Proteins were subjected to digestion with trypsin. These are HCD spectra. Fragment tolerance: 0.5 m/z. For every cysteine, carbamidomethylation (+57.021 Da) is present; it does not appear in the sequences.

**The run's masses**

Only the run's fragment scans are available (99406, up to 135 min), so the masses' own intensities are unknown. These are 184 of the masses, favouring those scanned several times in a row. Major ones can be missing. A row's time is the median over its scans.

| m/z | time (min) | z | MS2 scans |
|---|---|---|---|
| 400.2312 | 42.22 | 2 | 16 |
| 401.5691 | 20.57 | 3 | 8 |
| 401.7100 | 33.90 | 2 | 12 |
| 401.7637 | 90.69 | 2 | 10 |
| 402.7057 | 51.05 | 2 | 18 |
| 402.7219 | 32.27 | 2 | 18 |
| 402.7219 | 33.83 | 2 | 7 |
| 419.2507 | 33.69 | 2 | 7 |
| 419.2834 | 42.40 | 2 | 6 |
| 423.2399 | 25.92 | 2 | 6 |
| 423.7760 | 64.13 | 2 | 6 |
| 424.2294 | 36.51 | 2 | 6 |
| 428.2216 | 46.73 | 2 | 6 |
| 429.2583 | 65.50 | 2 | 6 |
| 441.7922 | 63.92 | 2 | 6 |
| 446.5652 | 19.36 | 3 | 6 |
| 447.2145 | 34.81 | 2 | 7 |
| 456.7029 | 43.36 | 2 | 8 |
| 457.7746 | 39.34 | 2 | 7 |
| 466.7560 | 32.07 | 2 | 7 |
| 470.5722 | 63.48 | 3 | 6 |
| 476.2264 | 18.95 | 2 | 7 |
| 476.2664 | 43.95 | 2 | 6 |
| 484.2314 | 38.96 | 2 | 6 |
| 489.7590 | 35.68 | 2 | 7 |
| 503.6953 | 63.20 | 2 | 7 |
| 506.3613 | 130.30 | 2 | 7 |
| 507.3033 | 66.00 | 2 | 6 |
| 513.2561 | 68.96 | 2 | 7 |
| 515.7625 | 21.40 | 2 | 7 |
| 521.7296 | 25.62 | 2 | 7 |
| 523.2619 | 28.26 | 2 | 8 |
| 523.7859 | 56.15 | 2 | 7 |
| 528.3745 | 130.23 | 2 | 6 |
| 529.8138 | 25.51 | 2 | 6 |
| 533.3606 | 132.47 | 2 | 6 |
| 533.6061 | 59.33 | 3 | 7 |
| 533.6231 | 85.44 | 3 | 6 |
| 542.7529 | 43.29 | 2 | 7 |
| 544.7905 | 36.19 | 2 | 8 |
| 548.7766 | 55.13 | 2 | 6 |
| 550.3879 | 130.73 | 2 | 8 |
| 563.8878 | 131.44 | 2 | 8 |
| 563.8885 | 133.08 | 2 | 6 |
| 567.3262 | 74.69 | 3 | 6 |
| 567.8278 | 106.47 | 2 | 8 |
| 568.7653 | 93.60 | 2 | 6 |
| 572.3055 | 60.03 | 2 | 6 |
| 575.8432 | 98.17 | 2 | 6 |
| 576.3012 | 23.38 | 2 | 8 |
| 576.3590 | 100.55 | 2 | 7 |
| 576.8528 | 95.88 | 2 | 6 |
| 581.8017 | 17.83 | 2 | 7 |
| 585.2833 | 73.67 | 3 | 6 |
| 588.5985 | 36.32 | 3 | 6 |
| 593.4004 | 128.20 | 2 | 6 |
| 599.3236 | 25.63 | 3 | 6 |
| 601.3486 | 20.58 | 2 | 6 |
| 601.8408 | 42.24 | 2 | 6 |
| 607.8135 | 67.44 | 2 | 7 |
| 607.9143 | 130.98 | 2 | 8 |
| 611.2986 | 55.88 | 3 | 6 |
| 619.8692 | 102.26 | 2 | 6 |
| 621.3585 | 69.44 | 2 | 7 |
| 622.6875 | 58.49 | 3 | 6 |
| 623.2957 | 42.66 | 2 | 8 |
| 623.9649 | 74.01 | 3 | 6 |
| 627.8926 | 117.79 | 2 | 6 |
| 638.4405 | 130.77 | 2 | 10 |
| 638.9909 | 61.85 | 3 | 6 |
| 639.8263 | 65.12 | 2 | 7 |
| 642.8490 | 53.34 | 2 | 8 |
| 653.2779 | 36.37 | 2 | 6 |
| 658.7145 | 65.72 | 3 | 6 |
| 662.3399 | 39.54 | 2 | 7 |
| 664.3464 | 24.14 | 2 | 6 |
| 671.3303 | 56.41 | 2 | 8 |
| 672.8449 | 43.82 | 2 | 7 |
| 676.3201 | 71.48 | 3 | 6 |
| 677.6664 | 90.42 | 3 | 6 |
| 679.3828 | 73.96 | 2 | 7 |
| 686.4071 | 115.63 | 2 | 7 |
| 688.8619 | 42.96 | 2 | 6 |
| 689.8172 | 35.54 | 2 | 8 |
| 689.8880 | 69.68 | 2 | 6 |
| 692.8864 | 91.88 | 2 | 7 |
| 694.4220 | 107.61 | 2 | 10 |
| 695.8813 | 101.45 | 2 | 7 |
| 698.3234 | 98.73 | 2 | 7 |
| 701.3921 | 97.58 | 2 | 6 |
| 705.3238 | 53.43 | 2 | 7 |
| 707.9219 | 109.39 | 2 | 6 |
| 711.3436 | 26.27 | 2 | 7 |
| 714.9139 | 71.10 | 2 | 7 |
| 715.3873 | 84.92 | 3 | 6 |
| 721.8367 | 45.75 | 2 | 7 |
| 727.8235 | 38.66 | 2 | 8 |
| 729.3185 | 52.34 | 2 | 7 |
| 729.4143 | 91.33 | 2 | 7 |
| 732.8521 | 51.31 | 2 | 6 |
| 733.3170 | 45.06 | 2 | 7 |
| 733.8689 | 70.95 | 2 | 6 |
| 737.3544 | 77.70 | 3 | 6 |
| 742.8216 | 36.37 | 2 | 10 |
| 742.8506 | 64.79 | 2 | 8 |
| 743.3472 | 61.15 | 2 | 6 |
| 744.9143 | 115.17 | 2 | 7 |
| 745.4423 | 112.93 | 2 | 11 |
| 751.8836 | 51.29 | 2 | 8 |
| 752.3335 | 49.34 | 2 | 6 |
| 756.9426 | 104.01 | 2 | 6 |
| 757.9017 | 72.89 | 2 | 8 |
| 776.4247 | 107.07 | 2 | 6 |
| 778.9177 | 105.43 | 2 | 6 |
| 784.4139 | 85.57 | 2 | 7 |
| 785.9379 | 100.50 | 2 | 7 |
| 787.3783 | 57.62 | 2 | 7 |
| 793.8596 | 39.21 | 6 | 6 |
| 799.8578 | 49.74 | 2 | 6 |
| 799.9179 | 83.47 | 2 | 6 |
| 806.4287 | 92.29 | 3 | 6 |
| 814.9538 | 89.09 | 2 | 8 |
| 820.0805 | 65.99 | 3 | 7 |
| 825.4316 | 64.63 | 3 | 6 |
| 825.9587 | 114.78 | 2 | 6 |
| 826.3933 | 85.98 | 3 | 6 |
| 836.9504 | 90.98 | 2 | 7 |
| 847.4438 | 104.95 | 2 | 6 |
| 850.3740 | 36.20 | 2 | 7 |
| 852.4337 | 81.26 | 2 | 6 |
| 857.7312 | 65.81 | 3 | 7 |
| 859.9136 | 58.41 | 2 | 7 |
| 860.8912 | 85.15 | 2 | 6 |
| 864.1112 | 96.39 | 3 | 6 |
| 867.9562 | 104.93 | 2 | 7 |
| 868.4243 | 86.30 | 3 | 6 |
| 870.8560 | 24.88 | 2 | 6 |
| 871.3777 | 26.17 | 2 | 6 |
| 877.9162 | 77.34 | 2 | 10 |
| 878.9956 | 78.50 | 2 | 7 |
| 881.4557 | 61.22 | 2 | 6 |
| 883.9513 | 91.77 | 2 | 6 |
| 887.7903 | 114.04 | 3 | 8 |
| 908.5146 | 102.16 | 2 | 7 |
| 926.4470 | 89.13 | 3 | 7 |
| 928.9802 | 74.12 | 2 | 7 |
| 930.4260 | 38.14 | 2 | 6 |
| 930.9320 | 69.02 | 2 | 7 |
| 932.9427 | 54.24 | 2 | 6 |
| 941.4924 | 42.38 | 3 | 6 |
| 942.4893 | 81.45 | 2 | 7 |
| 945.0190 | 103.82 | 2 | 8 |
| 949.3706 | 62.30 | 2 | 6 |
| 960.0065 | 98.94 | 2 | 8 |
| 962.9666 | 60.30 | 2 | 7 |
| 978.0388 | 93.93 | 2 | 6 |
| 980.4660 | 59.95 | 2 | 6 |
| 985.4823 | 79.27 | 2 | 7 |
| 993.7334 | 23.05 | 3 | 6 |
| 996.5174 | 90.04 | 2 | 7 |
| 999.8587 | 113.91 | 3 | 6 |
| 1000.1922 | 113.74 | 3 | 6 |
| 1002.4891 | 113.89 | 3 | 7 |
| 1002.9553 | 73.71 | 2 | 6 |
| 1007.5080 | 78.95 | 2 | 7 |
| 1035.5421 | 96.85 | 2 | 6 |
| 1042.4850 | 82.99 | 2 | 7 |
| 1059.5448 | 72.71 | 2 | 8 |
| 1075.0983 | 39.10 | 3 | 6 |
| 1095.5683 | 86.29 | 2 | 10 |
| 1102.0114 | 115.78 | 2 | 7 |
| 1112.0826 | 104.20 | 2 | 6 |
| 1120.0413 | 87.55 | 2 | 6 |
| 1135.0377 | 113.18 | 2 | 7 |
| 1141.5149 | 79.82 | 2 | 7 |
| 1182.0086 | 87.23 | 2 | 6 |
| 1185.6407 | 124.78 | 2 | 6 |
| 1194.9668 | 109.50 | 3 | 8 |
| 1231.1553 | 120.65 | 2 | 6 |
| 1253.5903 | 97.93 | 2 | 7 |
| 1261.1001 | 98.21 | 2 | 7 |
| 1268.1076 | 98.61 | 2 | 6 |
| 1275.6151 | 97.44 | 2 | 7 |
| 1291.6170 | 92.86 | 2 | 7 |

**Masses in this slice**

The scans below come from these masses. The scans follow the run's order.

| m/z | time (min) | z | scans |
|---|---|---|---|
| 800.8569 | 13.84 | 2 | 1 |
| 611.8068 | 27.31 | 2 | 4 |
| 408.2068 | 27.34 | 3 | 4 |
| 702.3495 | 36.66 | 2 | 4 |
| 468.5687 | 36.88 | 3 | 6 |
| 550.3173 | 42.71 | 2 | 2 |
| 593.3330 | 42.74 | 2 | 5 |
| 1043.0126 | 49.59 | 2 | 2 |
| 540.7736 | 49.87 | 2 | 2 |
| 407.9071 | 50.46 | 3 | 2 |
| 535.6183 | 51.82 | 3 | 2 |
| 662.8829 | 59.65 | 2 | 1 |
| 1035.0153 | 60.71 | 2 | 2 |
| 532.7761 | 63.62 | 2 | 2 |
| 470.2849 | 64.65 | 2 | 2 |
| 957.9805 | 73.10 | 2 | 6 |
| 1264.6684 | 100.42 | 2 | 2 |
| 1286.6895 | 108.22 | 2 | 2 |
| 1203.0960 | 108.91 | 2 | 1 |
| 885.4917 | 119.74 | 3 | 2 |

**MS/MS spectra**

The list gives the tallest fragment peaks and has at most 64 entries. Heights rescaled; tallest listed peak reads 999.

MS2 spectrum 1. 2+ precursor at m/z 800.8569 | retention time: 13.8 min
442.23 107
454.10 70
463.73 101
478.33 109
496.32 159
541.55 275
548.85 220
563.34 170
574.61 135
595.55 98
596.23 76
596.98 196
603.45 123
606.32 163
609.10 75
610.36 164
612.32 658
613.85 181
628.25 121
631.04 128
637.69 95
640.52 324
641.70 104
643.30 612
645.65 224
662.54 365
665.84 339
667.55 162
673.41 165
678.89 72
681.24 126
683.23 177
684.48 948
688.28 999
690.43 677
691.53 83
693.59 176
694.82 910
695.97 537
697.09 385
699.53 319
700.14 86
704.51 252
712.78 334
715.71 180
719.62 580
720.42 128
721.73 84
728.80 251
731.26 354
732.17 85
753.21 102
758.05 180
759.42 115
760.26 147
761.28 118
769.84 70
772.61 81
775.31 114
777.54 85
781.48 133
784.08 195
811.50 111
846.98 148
Fragment assignments: -
Peptide: none found

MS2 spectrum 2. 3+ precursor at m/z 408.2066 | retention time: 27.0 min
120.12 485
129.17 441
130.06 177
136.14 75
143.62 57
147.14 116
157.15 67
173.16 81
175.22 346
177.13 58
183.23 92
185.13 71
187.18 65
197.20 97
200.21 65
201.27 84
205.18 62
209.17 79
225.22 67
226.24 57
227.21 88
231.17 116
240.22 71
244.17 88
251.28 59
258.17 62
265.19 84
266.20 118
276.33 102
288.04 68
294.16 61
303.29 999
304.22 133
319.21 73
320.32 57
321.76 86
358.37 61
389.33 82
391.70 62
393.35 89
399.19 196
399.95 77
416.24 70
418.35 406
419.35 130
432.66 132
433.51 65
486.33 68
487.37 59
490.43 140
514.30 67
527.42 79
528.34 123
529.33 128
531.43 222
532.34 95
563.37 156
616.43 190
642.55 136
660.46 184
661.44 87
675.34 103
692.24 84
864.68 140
Fragment assignments: 120.12 immonium F, 157.15 y1-H2O, 175.22 y1, 227.21 b2-NH3, 244.17 b2, 303.29 y2, 416.24 b4, 418.35 y3, 419.35 y3 isotope, 490.43 y8(2+), 531.43 y4, 532.34 y4 isotope, 563.37 b5, 660.46 y5, 661.44 y5 isotope, 692.24 b6, 864.68 y7
Peptide: KDDGFELDKR
Chance of being right: 99%

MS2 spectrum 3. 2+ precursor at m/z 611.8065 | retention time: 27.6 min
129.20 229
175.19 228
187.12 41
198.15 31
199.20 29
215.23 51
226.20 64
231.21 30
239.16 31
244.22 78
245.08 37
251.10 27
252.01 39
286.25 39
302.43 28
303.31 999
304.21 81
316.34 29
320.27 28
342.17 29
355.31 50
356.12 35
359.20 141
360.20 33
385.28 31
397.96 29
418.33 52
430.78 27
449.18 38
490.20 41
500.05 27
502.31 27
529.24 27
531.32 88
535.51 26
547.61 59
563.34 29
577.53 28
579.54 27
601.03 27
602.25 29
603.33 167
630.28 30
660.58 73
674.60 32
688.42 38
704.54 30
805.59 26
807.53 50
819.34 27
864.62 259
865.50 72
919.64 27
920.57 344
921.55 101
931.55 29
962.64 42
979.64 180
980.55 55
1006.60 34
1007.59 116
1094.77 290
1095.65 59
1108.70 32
The same neutral mass as scan 2, in a different charge state. Shared peaks include that scan's b2, b5, y1, y2, y3, y4, y5 and y7.
Fragment assignments: 175.19 y1, 226.20 b2-H2O, 244.22 b2, 286.25 y2-NH3, 303.31 y2, 342.17 b3-NH3, 359.20 b3, 360.20 b3 isotope, 418.33 y3, 531.32 y4, 563.34 b5, 660.58 y5, 805.59 b7, 807.53 y6, 864.62 y7, 865.50 y7 isotope, 920.57 b8, 921.55 b8 isotope, 962.64 y8-NH3, 979.64 y8, 980.55 y8 isotope, 1094.77 y9, 1095.65 y9 isotope
Peptide: KDDGFELDKR
Chance of being right: 99%

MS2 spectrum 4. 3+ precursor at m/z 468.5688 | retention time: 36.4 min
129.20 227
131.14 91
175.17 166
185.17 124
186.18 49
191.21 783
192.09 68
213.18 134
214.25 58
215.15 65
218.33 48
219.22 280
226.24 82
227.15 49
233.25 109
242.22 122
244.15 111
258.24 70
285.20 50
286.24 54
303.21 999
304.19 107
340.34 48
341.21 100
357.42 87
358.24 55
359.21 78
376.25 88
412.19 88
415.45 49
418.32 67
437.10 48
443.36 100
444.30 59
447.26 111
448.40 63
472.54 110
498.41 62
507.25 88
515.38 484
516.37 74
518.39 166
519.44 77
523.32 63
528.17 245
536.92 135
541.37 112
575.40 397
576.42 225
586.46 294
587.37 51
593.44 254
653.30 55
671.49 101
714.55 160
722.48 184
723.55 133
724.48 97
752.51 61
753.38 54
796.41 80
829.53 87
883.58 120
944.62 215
Fragment assignments: 175.17 y1, 191.21 a2, 219.22 b2, 258.24 y4(2+), 286.24 y2-NH3, 303.21 y2, 415.45 y7(2+), 418.32 y3, 443.36 b4-NH3, 498.41 y4-NH3, 515.38 y4, 516.37 y4 isotope, 536.92 y9(2+), 575.40 b5, 586.46 y5, 587.37 y5 isotope, 593.44 y10(2+), 714.55 y6, 829.53 y7, 944.62 y8
Peptide: AFLQDDKAPDQR
Chance of being right: 99%

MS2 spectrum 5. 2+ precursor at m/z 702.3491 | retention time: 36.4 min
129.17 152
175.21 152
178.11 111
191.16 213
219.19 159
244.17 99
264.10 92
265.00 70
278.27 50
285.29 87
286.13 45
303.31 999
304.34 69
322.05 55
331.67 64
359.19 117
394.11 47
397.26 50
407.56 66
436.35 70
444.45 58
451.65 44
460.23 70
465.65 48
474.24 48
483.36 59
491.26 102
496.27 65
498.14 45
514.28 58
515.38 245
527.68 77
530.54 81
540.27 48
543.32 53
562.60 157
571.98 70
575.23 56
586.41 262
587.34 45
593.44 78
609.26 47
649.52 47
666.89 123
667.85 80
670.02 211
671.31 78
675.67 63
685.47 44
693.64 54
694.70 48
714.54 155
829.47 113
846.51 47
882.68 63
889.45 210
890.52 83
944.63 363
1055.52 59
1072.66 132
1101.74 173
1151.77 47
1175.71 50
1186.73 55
Same neutral mass as scan 4, in a different charge state and at about the same time. Recurring here: scan 4's y1, y2, y4, y5, y6, y7, y8 and y10(2+).
Fragment assignments: 175.21 y1, 191.16 a2, 219.19 b2, 285.29 y2-H2O, 303.31 y2, 460.23 b4, 515.38 y4, 586.41 y5, 587.34 y5 isotope, 593.44 y10(2+), 666.89 y11(2+), 693.64 prec-H2O(2+), 714.54 y6, 829.47 y7, 889.45 b8, 890.52 b8 isotope, 944.63 y8, 1055.52 y9-NH3, 1072.66 y9, 1101.74 b10
Peptide: AFLQDDKAPDQR
Chance of being right: 99%

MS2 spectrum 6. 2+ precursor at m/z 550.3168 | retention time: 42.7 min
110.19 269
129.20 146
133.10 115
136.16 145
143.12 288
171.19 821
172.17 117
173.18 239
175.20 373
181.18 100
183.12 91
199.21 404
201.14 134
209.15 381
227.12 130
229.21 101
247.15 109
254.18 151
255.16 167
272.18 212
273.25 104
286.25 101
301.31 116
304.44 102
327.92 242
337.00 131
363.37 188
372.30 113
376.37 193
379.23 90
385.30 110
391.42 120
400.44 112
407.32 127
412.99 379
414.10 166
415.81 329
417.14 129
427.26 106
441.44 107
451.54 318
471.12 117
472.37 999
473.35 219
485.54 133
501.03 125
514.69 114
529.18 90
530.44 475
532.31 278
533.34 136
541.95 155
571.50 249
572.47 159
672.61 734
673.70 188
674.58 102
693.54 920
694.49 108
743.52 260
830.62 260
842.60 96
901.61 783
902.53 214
Fragment assignments: 110.19 immonium H, 136.16 immonium Y, 171.19 a2, 175.20 y1, 181.18 b2-H2O, 199.21 b2, 407.32 b4, 415.81 y6(2+), 451.54 y7(2+), 501.03 y8(2+), 530.44 y4, 693.54 y5, 694.49 y5 isotope, 830.62 y6, 901.61 y7, 902.53 y7 isotope
Peptide: VVAHYLIER
Chance of being right: 99%

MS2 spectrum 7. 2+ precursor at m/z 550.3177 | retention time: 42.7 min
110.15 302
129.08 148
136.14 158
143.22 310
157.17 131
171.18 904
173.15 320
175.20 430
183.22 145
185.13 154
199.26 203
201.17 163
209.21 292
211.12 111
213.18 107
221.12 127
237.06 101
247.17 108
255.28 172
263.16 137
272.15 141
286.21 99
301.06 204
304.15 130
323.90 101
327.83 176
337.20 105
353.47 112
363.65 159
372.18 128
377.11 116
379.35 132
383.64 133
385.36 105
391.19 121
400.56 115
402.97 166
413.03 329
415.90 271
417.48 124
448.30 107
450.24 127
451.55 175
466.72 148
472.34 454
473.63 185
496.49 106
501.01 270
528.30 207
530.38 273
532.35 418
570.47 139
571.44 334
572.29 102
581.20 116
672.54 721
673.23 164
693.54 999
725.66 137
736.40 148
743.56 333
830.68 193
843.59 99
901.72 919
The same precursor as scan 6 and at about the same time. Recurring here: that scan's y1, y4, y5, y6, y6(2+), y7, y7(2+) and y8(2+).
Fragment assignments: 110.15 immonium H, 136.14 immonium Y, 171.18 a2, 175.20 y1, 199.26 b2, 304.15 y2, 415.90 y6(2+), 417.48 y3, 451.55 y7(2+), 501.01 y8(2+), 530.38 y4, 570.47 b5, 693.54 y5, 830.68 y6, 901.72 y7
Peptide: VVAHYLIER
Chance of being right: 99%

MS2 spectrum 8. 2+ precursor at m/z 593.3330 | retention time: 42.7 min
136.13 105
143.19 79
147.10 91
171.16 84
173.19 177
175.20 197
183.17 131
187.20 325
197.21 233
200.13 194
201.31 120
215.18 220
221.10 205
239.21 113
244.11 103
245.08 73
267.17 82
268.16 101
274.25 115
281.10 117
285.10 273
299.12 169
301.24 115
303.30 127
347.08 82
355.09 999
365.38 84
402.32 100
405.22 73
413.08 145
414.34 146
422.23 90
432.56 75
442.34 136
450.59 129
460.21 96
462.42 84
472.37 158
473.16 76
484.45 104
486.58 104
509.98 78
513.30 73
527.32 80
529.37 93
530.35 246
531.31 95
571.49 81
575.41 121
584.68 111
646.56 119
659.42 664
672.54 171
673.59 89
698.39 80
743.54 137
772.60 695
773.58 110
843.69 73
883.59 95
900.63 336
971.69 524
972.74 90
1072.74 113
Fragment assignments: 175.20 y1, 187.20 a2, 197.21 b2-H2O, 215.18 b2, 268.16 b3-H2O, 274.25 y2, 402.32 y3, 414.34 b4, 486.58 y8(2+), 513.30 y4-NH3, 527.32 b5, 530.35 y4, 531.31 y4 isotope, 584.68 prec-H2O(2+), 659.42 y5, 772.60 y6, 773.58 y6 isotope, 883.59 y7-NH3, 900.63 y7, 971.69 y8, 972.74 y8 isotope, 1072.74 y9
Peptide: LTAQIEQQVR
Chance of being right: 99%

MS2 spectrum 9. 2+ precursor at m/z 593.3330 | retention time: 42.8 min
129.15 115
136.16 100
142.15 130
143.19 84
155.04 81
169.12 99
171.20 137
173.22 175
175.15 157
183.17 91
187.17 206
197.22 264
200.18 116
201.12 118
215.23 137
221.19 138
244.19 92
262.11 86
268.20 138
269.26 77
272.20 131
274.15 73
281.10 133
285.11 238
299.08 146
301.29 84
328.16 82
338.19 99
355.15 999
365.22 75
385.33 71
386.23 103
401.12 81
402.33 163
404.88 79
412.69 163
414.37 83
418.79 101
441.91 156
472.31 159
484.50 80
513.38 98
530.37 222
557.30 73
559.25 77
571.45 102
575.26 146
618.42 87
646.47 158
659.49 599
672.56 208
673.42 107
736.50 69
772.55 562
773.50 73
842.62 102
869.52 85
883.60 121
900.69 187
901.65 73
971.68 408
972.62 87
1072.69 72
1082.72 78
Same precursor as scan 8 and at about the same time. Recurring here: scan 8's y2, y3, y4, y5, y6, y7, y8 and y9.
Fragment assignments: 175.15 y1, 187.17 a2, 197.22 b2-H2O, 215.23 b2, 268.20 b3-H2O, 274.15 y2, 385.33 y3-NH3, 402.33 y3, 414.37 b4, 513.38 y4-NH3, 530.37 y4, 659.49 y5, 772.55 y6, 773.50 y6 isotope, 883.60 y7-NH3, 900.69 y7, 901.65 y7 isotope, 971.68 y8, 972.62 y8 isotope, 1072.69 y9
Peptide: LTAQIEQQVR
Chance of being right: 99%

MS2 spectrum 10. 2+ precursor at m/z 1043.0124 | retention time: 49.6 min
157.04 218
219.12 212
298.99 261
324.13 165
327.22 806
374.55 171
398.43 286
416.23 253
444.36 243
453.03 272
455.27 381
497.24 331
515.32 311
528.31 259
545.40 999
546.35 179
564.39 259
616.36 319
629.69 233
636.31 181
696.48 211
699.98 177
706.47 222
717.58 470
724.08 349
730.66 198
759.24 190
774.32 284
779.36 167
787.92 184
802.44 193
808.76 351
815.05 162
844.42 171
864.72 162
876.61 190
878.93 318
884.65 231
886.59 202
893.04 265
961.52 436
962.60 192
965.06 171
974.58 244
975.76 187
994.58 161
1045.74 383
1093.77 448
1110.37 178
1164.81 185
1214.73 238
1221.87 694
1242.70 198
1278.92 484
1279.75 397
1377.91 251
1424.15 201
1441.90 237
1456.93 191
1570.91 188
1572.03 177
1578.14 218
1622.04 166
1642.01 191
Fragment assignments: 327.22 b4-H2O, 444.36 b5, 515.32 b6, 545.40 y5, 546.35 y5 isotope, 616.36 y6, 717.58 y7, 864.72 y8 or b9, 974.58 b11-H2O or y9-H2O, 1093.77 y10, 1164.81 y11, 1221.87 y12, 1278.92 y13, 1279.75 y13 isotope, 1441.90 y14, 1570.91 y15, 1572.03 y15 isotope, 1642.01 y16
Peptide: VSGTVAEYGGATQM[Oxidation]TAPTVTK
Chance of being right: 99%

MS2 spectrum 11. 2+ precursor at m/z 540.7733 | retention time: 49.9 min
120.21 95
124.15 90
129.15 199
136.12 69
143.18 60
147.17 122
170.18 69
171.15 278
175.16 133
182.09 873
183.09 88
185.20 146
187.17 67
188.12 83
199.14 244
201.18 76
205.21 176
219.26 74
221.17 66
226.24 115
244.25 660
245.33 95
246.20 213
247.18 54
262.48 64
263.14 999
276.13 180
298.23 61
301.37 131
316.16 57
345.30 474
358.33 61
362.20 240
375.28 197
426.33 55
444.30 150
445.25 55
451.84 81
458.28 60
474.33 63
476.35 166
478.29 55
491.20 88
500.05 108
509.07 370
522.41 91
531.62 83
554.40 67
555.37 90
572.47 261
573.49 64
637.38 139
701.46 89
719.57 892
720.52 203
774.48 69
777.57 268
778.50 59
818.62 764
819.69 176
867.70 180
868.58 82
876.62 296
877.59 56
Fragment assignments: 120.21 immonium F, 129.15 y1-H2O, 147.17 y1, 226.24 y2-H2O, 244.25 y2, 263.14 b2, 345.30 y3, 362.20 b3, 426.33 y4-H2O, 444.30 y4, 445.25 y4 isotope, 474.33 y8-H2O(2+), 491.20 b4-H2O, 554.40 y5-H2O, 555.37 y5-NH3, 572.47 y5, 573.49 y5 isotope, 637.38 b5, 701.46 y6-H2O, 719.57 y6, 720.52 y6 isotope, 818.62 y7, 819.69 y7 isotope
Peptide: DM[Oxidation]VFQVTPK
Chance of being right: 99%

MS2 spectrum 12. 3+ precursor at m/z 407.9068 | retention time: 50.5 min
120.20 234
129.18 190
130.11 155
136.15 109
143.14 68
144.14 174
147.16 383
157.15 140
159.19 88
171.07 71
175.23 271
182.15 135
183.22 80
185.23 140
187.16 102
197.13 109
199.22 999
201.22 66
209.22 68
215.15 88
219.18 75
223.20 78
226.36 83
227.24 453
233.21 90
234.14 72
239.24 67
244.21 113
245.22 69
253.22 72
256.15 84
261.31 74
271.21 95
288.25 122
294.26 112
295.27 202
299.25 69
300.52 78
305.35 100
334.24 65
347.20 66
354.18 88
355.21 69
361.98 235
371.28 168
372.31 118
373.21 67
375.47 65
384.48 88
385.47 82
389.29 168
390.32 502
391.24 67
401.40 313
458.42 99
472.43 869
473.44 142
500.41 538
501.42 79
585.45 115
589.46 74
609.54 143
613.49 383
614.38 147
Fragment assignments: 175.23 y1, 201.22 y3(2+), 239.24 b2-NH3, 288.25 y2, 305.35 y5(2+), 361.98 y6(2+), 371.28 b3, 401.40 y3, 472.43 y4, 473.44 y4 isotope, 500.41 b4, 501.42 b4 isotope, 609.54 y5, 613.49 b5, 614.38 b5 isotope
Peptide: VRDELHALLR
Chance of being right: 99%

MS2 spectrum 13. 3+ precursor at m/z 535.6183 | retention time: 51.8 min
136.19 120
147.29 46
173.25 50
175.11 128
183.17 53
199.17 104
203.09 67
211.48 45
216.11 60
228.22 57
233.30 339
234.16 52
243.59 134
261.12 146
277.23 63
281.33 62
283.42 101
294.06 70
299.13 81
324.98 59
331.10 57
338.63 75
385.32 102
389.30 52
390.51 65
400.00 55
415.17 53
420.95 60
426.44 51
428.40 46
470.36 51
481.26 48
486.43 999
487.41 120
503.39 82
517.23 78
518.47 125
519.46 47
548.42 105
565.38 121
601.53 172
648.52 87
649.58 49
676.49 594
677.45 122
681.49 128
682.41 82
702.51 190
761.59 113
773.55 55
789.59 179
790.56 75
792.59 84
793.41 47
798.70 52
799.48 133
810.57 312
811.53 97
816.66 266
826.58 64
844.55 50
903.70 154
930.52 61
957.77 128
Fragment assignments: 136.19 immonium Y, 175.11 y1, 385.32 b3, 389.30 y3, 486.43 y4, 487.41 y4 isotope, 548.42 b4, 601.53 y5, 648.52 a5, 676.49 b5, 677.45 b5 isotope, 702.51 y6, 789.59 b6, 790.56 b6 isotope, 799.48 y7-NH3, 816.66 y7, 903.70 b7
Peptide: IRDYQLNTDPTLR
Chance of being right: 99%

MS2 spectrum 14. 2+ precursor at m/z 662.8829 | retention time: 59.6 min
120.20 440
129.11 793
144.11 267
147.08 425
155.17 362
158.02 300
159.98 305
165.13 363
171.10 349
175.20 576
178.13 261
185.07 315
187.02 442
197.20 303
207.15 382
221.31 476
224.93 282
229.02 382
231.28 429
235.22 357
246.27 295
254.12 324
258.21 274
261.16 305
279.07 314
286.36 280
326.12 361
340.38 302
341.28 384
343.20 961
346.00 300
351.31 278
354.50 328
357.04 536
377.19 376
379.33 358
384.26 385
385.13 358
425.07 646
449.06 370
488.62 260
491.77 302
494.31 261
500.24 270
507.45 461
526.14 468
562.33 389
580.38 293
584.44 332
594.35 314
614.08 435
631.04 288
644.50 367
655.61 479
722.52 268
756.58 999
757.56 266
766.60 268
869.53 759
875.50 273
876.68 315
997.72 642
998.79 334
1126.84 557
Fragment assignments: 171.10 a2, 175.20 y1, 246.27 y2, 343.20 y3, 584.44 y5, 655.61 y6, 756.58 y7, 757.56 y7 isotope, 869.53 y8 or b8, 997.72 y9, 998.79 y9 isotope, 1126.84 y10
Peptide: VVEQLTAQLPAR
Chance of being right: 99%

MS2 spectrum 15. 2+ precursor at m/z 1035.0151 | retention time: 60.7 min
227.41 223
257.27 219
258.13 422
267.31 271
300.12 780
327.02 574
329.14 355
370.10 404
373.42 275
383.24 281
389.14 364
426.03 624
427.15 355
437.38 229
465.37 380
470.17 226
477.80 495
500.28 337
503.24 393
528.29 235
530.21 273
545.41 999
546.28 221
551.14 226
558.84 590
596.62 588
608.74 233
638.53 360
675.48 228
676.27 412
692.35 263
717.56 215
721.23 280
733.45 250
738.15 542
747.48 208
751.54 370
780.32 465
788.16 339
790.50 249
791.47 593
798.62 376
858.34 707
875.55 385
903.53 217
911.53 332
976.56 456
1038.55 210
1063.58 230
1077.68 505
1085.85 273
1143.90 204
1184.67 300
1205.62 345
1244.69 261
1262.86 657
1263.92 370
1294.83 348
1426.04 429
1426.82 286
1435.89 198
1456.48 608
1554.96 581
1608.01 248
Relative to scan 10, this peptide measures about 15.99 Da lighter. Recurring here: scan 10's y5 and y7. Shifted by that mass: scan 10's y10 to 1077.68, y12 to 1205.62, y13 to 1262.86, y14 to 1426.04, y15 to 1554.96.
Fragment assignments: 545.41 y5, 546.28 y5 isotope, 717.56 y7, 790.50 b8-NH3, 903.53 b10-H2O, 976.56 y9, 1077.68 y10, 1205.62 y12, 1244.69 y13-H2O, 1262.86 y13, 1263.92 y13 isotope, 1426.04 y14, 1435.89 b15-H2O, 1554.96 y15, 1608.01 y16-H2O
Peptide: VSGTVAEYGGATQMTAPTVTK
Chance of being right: 90%

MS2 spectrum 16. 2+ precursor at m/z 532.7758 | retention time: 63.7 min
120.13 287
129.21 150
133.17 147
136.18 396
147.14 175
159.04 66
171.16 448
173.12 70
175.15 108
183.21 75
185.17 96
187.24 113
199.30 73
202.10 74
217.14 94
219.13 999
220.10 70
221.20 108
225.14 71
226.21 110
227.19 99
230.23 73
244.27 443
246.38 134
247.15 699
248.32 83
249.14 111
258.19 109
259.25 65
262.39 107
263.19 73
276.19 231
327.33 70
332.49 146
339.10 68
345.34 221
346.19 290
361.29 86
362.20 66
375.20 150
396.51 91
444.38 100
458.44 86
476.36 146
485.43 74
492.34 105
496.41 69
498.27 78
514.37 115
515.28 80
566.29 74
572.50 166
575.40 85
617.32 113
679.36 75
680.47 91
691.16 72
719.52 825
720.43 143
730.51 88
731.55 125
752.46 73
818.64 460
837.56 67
Against scan 11, the neutral mass is about 15.99 Da lighter. Recurring here: scan 11's y1, y2, y3, y4, y5, y6 and y7. Moved by the same mass: that scan's b2 to 247.15, b3 to 346.19.
Fragment assignments: 120.13 immonium F, 129.21 y1-H2O, 147.14 y1, 219.13 a2, 226.21 y2-H2O, 244.27 y2, 247.15 b2, 327.33 y3-H2O, 345.34 y3, 346.19 b3, 444.38 y4, 572.50 y5, 719.52 y6, 818.64 y7
Peptide: DMVFQVTPK
Chance of being right: 99%

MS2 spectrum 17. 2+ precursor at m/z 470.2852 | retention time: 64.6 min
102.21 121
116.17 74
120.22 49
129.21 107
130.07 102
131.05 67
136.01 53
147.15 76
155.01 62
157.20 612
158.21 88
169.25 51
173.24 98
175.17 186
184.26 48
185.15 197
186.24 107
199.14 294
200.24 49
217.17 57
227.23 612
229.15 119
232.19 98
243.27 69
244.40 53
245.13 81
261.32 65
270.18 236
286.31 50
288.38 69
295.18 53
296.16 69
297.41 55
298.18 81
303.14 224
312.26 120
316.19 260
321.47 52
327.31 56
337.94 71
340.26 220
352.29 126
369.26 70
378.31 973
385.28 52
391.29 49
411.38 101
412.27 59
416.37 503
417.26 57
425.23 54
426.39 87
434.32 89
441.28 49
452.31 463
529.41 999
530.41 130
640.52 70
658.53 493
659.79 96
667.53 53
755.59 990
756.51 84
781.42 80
Fragment assignments: 157.20 a2 or y1-H2O, 175.17 y1, 185.15 b2, 232.19 y2, 286.31 y3-NH3, 303.14 y3, 378.31 y7(2+), 411.38 b4, 416.37 y4, 417.26 y4 isotope, 529.41 y5, 530.41 y5 isotope, 640.52 y6-H2O, 658.53 y6, 755.59 y7, 756.51 y7 isotope
Peptide: AIPELLAGR
Chance of being right: 99%

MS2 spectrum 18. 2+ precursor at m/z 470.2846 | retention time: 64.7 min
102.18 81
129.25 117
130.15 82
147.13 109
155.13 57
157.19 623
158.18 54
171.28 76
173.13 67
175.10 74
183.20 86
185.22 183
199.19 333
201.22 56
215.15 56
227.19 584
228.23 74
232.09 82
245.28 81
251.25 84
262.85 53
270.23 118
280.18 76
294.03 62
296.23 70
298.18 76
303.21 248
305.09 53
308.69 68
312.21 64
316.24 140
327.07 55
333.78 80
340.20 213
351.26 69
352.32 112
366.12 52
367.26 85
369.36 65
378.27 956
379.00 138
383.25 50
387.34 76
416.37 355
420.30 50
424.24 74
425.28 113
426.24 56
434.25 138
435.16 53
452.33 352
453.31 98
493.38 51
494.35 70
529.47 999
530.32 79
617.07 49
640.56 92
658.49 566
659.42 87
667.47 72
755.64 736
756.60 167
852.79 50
Same precursor as scan 17 and at about the same time. The peaks in common include that scan's y1, y2, y3, y4, y5, y6, y7 and y7(2+).
Fragment assignments: 157.19 a2, 175.10 y1, 185.22 b2, 215.15 y2-NH3, 232.09 y2, 303.21 y3, 378.27 y7(2+), 416.37 y4, 529.47 y5, 530.32 y5 isotope, 640.56 y6-H2O, 658.49 y6, 659.42 y6 isotope, 755.64 y7, 756.60 y7 isotope
Peptide: AIPELLAGR
Chance of being right: 99%

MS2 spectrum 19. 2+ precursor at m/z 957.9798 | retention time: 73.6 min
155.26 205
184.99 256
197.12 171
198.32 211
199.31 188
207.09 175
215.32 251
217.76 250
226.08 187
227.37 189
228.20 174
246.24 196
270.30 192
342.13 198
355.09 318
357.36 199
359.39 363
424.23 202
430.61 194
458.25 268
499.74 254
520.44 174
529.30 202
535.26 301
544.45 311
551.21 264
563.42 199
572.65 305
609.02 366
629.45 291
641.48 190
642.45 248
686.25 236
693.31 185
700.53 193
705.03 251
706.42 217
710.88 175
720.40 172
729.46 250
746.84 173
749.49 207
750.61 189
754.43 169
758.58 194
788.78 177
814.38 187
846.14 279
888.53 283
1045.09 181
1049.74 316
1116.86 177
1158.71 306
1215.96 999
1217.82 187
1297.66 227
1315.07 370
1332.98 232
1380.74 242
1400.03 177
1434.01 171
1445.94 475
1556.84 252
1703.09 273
Fragment assignments: 246.24 y2, 270.30 b3, 359.39 y3, 458.25 y4, 529.30 y5, 641.48 y6-NH3, 700.53 b7, 888.53 y8, 1215.96 y11, 1445.94 y13, 1556.84 b15, 1703.09 y16
Peptide: VLGAEDDPETETEAVIVK
Chance of being right: 99%

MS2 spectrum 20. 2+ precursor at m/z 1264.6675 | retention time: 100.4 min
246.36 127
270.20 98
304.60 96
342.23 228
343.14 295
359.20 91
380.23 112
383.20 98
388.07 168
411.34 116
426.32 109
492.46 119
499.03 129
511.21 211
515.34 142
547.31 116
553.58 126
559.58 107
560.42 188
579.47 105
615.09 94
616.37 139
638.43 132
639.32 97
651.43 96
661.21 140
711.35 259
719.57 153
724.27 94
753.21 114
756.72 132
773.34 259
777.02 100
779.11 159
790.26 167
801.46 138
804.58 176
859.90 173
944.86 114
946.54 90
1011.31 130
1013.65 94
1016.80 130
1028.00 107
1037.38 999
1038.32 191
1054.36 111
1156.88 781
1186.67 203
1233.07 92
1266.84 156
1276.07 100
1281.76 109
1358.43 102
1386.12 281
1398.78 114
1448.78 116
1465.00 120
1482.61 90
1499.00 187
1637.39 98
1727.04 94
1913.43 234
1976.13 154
Fragment assignments: 246.36 y2, 342.23 b3, 343.14 y3, 426.32 y4-H2O, 773.34 y7, 790.26 y16(2+), 1037.38 y21(2+), 1156.88 y12, 1976.13 y20
Peptide: LLDIPPNEGTSYAAALGAVETTPVK via the M+1 peak
Chance of being right: 30%

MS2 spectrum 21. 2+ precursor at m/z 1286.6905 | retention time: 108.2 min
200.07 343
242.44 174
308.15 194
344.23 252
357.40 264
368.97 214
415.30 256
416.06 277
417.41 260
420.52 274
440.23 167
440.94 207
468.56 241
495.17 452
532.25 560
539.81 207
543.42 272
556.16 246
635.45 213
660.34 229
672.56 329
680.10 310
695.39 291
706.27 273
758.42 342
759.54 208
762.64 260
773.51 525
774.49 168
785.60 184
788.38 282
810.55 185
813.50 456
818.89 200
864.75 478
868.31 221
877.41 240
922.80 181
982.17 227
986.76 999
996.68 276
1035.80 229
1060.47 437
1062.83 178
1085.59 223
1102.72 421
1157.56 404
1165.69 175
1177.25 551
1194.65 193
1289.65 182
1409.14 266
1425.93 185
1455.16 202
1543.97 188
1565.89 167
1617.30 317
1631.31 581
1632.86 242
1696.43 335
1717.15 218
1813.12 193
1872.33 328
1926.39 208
Fragment assignments: 242.44 b2, 417.41 y3-H2O, 532.25 y4, 543.42 a5, 672.56 a6, 785.60 a7, 813.50 b7, 986.76 y8, 1165.69 y20(2+), 1425.93 y12-NH3, 1543.97 y13, 1631.31 y14, 1872.33 y16, 1926.39 b17
Peptide: IQTIDEIQSTETLIVLQNPIM[Oxidation]R via the M+1 peak
Chance of being right: 50%

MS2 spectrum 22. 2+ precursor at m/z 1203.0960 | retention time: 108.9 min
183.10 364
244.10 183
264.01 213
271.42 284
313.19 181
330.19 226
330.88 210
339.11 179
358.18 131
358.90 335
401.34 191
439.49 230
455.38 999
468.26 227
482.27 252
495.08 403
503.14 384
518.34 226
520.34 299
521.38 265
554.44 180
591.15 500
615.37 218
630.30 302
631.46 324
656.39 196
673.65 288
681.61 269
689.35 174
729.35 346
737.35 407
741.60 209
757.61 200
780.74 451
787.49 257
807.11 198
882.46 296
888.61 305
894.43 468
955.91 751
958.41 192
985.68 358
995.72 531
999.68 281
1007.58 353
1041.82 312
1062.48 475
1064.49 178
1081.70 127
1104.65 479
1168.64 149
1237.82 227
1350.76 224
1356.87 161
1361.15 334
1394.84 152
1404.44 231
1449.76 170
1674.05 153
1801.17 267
Fragment assignments: -
Peptide: no peptide assigned

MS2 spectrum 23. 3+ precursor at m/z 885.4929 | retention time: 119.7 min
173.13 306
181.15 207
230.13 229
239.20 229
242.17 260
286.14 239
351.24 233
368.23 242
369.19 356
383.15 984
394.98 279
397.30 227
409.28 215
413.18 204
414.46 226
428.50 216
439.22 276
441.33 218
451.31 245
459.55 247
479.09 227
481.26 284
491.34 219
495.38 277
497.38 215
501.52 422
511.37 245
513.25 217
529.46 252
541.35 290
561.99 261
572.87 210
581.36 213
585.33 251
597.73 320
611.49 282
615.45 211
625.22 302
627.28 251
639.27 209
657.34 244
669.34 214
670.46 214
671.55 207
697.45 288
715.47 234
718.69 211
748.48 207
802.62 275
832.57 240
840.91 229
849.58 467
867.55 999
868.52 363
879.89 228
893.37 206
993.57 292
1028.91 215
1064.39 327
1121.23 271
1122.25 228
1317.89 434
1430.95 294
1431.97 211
Fragment assignments: 173.13 b2, 414.46 b4, 501.52 y4, 511.37 b5-NH3, 802.62 y7, 879.89 prec-H2O(3+), 893.37 y17(2+), 1028.91 y20(2+), 1064.39 y21(2+), 1121.23 y22(2+), 1317.89 y12, 1430.95 y13, 1431.97 y13 isotope
Peptide: TALQNAASIGALILTTEAIVSDKPEK
Chance of being right: 90%

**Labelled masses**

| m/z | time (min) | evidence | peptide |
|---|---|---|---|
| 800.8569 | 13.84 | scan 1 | unlabelled |
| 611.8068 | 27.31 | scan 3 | KDDGFELDKR |
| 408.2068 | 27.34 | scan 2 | KDDGFELDKR |
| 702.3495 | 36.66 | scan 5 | AFLQDDKAPDQR |
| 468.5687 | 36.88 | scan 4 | AFLQDDKAPDQR |
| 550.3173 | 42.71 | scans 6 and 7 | VVAHYLIER |
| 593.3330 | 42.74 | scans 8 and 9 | LTAQIEQQVR |
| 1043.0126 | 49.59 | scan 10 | VSGTVAEYGGATQM[Oxidation]TAPTVTK |
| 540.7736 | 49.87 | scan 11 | DM[Oxidation]VFQVTPK |
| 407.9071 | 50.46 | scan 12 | VRDELHALLR |
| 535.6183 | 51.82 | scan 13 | IRDYQLNTDPTLR |
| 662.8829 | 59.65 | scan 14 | VVEQLTAQLPAR |
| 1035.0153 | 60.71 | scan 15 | VSGTVAEYGGATQMTAPTVTK |
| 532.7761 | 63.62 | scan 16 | DMVFQVTPK |
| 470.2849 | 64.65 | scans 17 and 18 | AIPELLAGR |
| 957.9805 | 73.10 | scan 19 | VLGAEDDPETETEAVIVK |
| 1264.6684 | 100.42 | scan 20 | LLDIPPNEGTSYAAALGAVETTPVK via the M+1 peak (only a guess) |
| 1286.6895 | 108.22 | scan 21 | IQTIDEIQSTETLIVLQNPIM[Oxidation]R via the M+1 peak (only a guess) |
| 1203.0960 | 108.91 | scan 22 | unlabelled |
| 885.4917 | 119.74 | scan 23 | TALQNAASIGALILTTEAIVSDKPEK |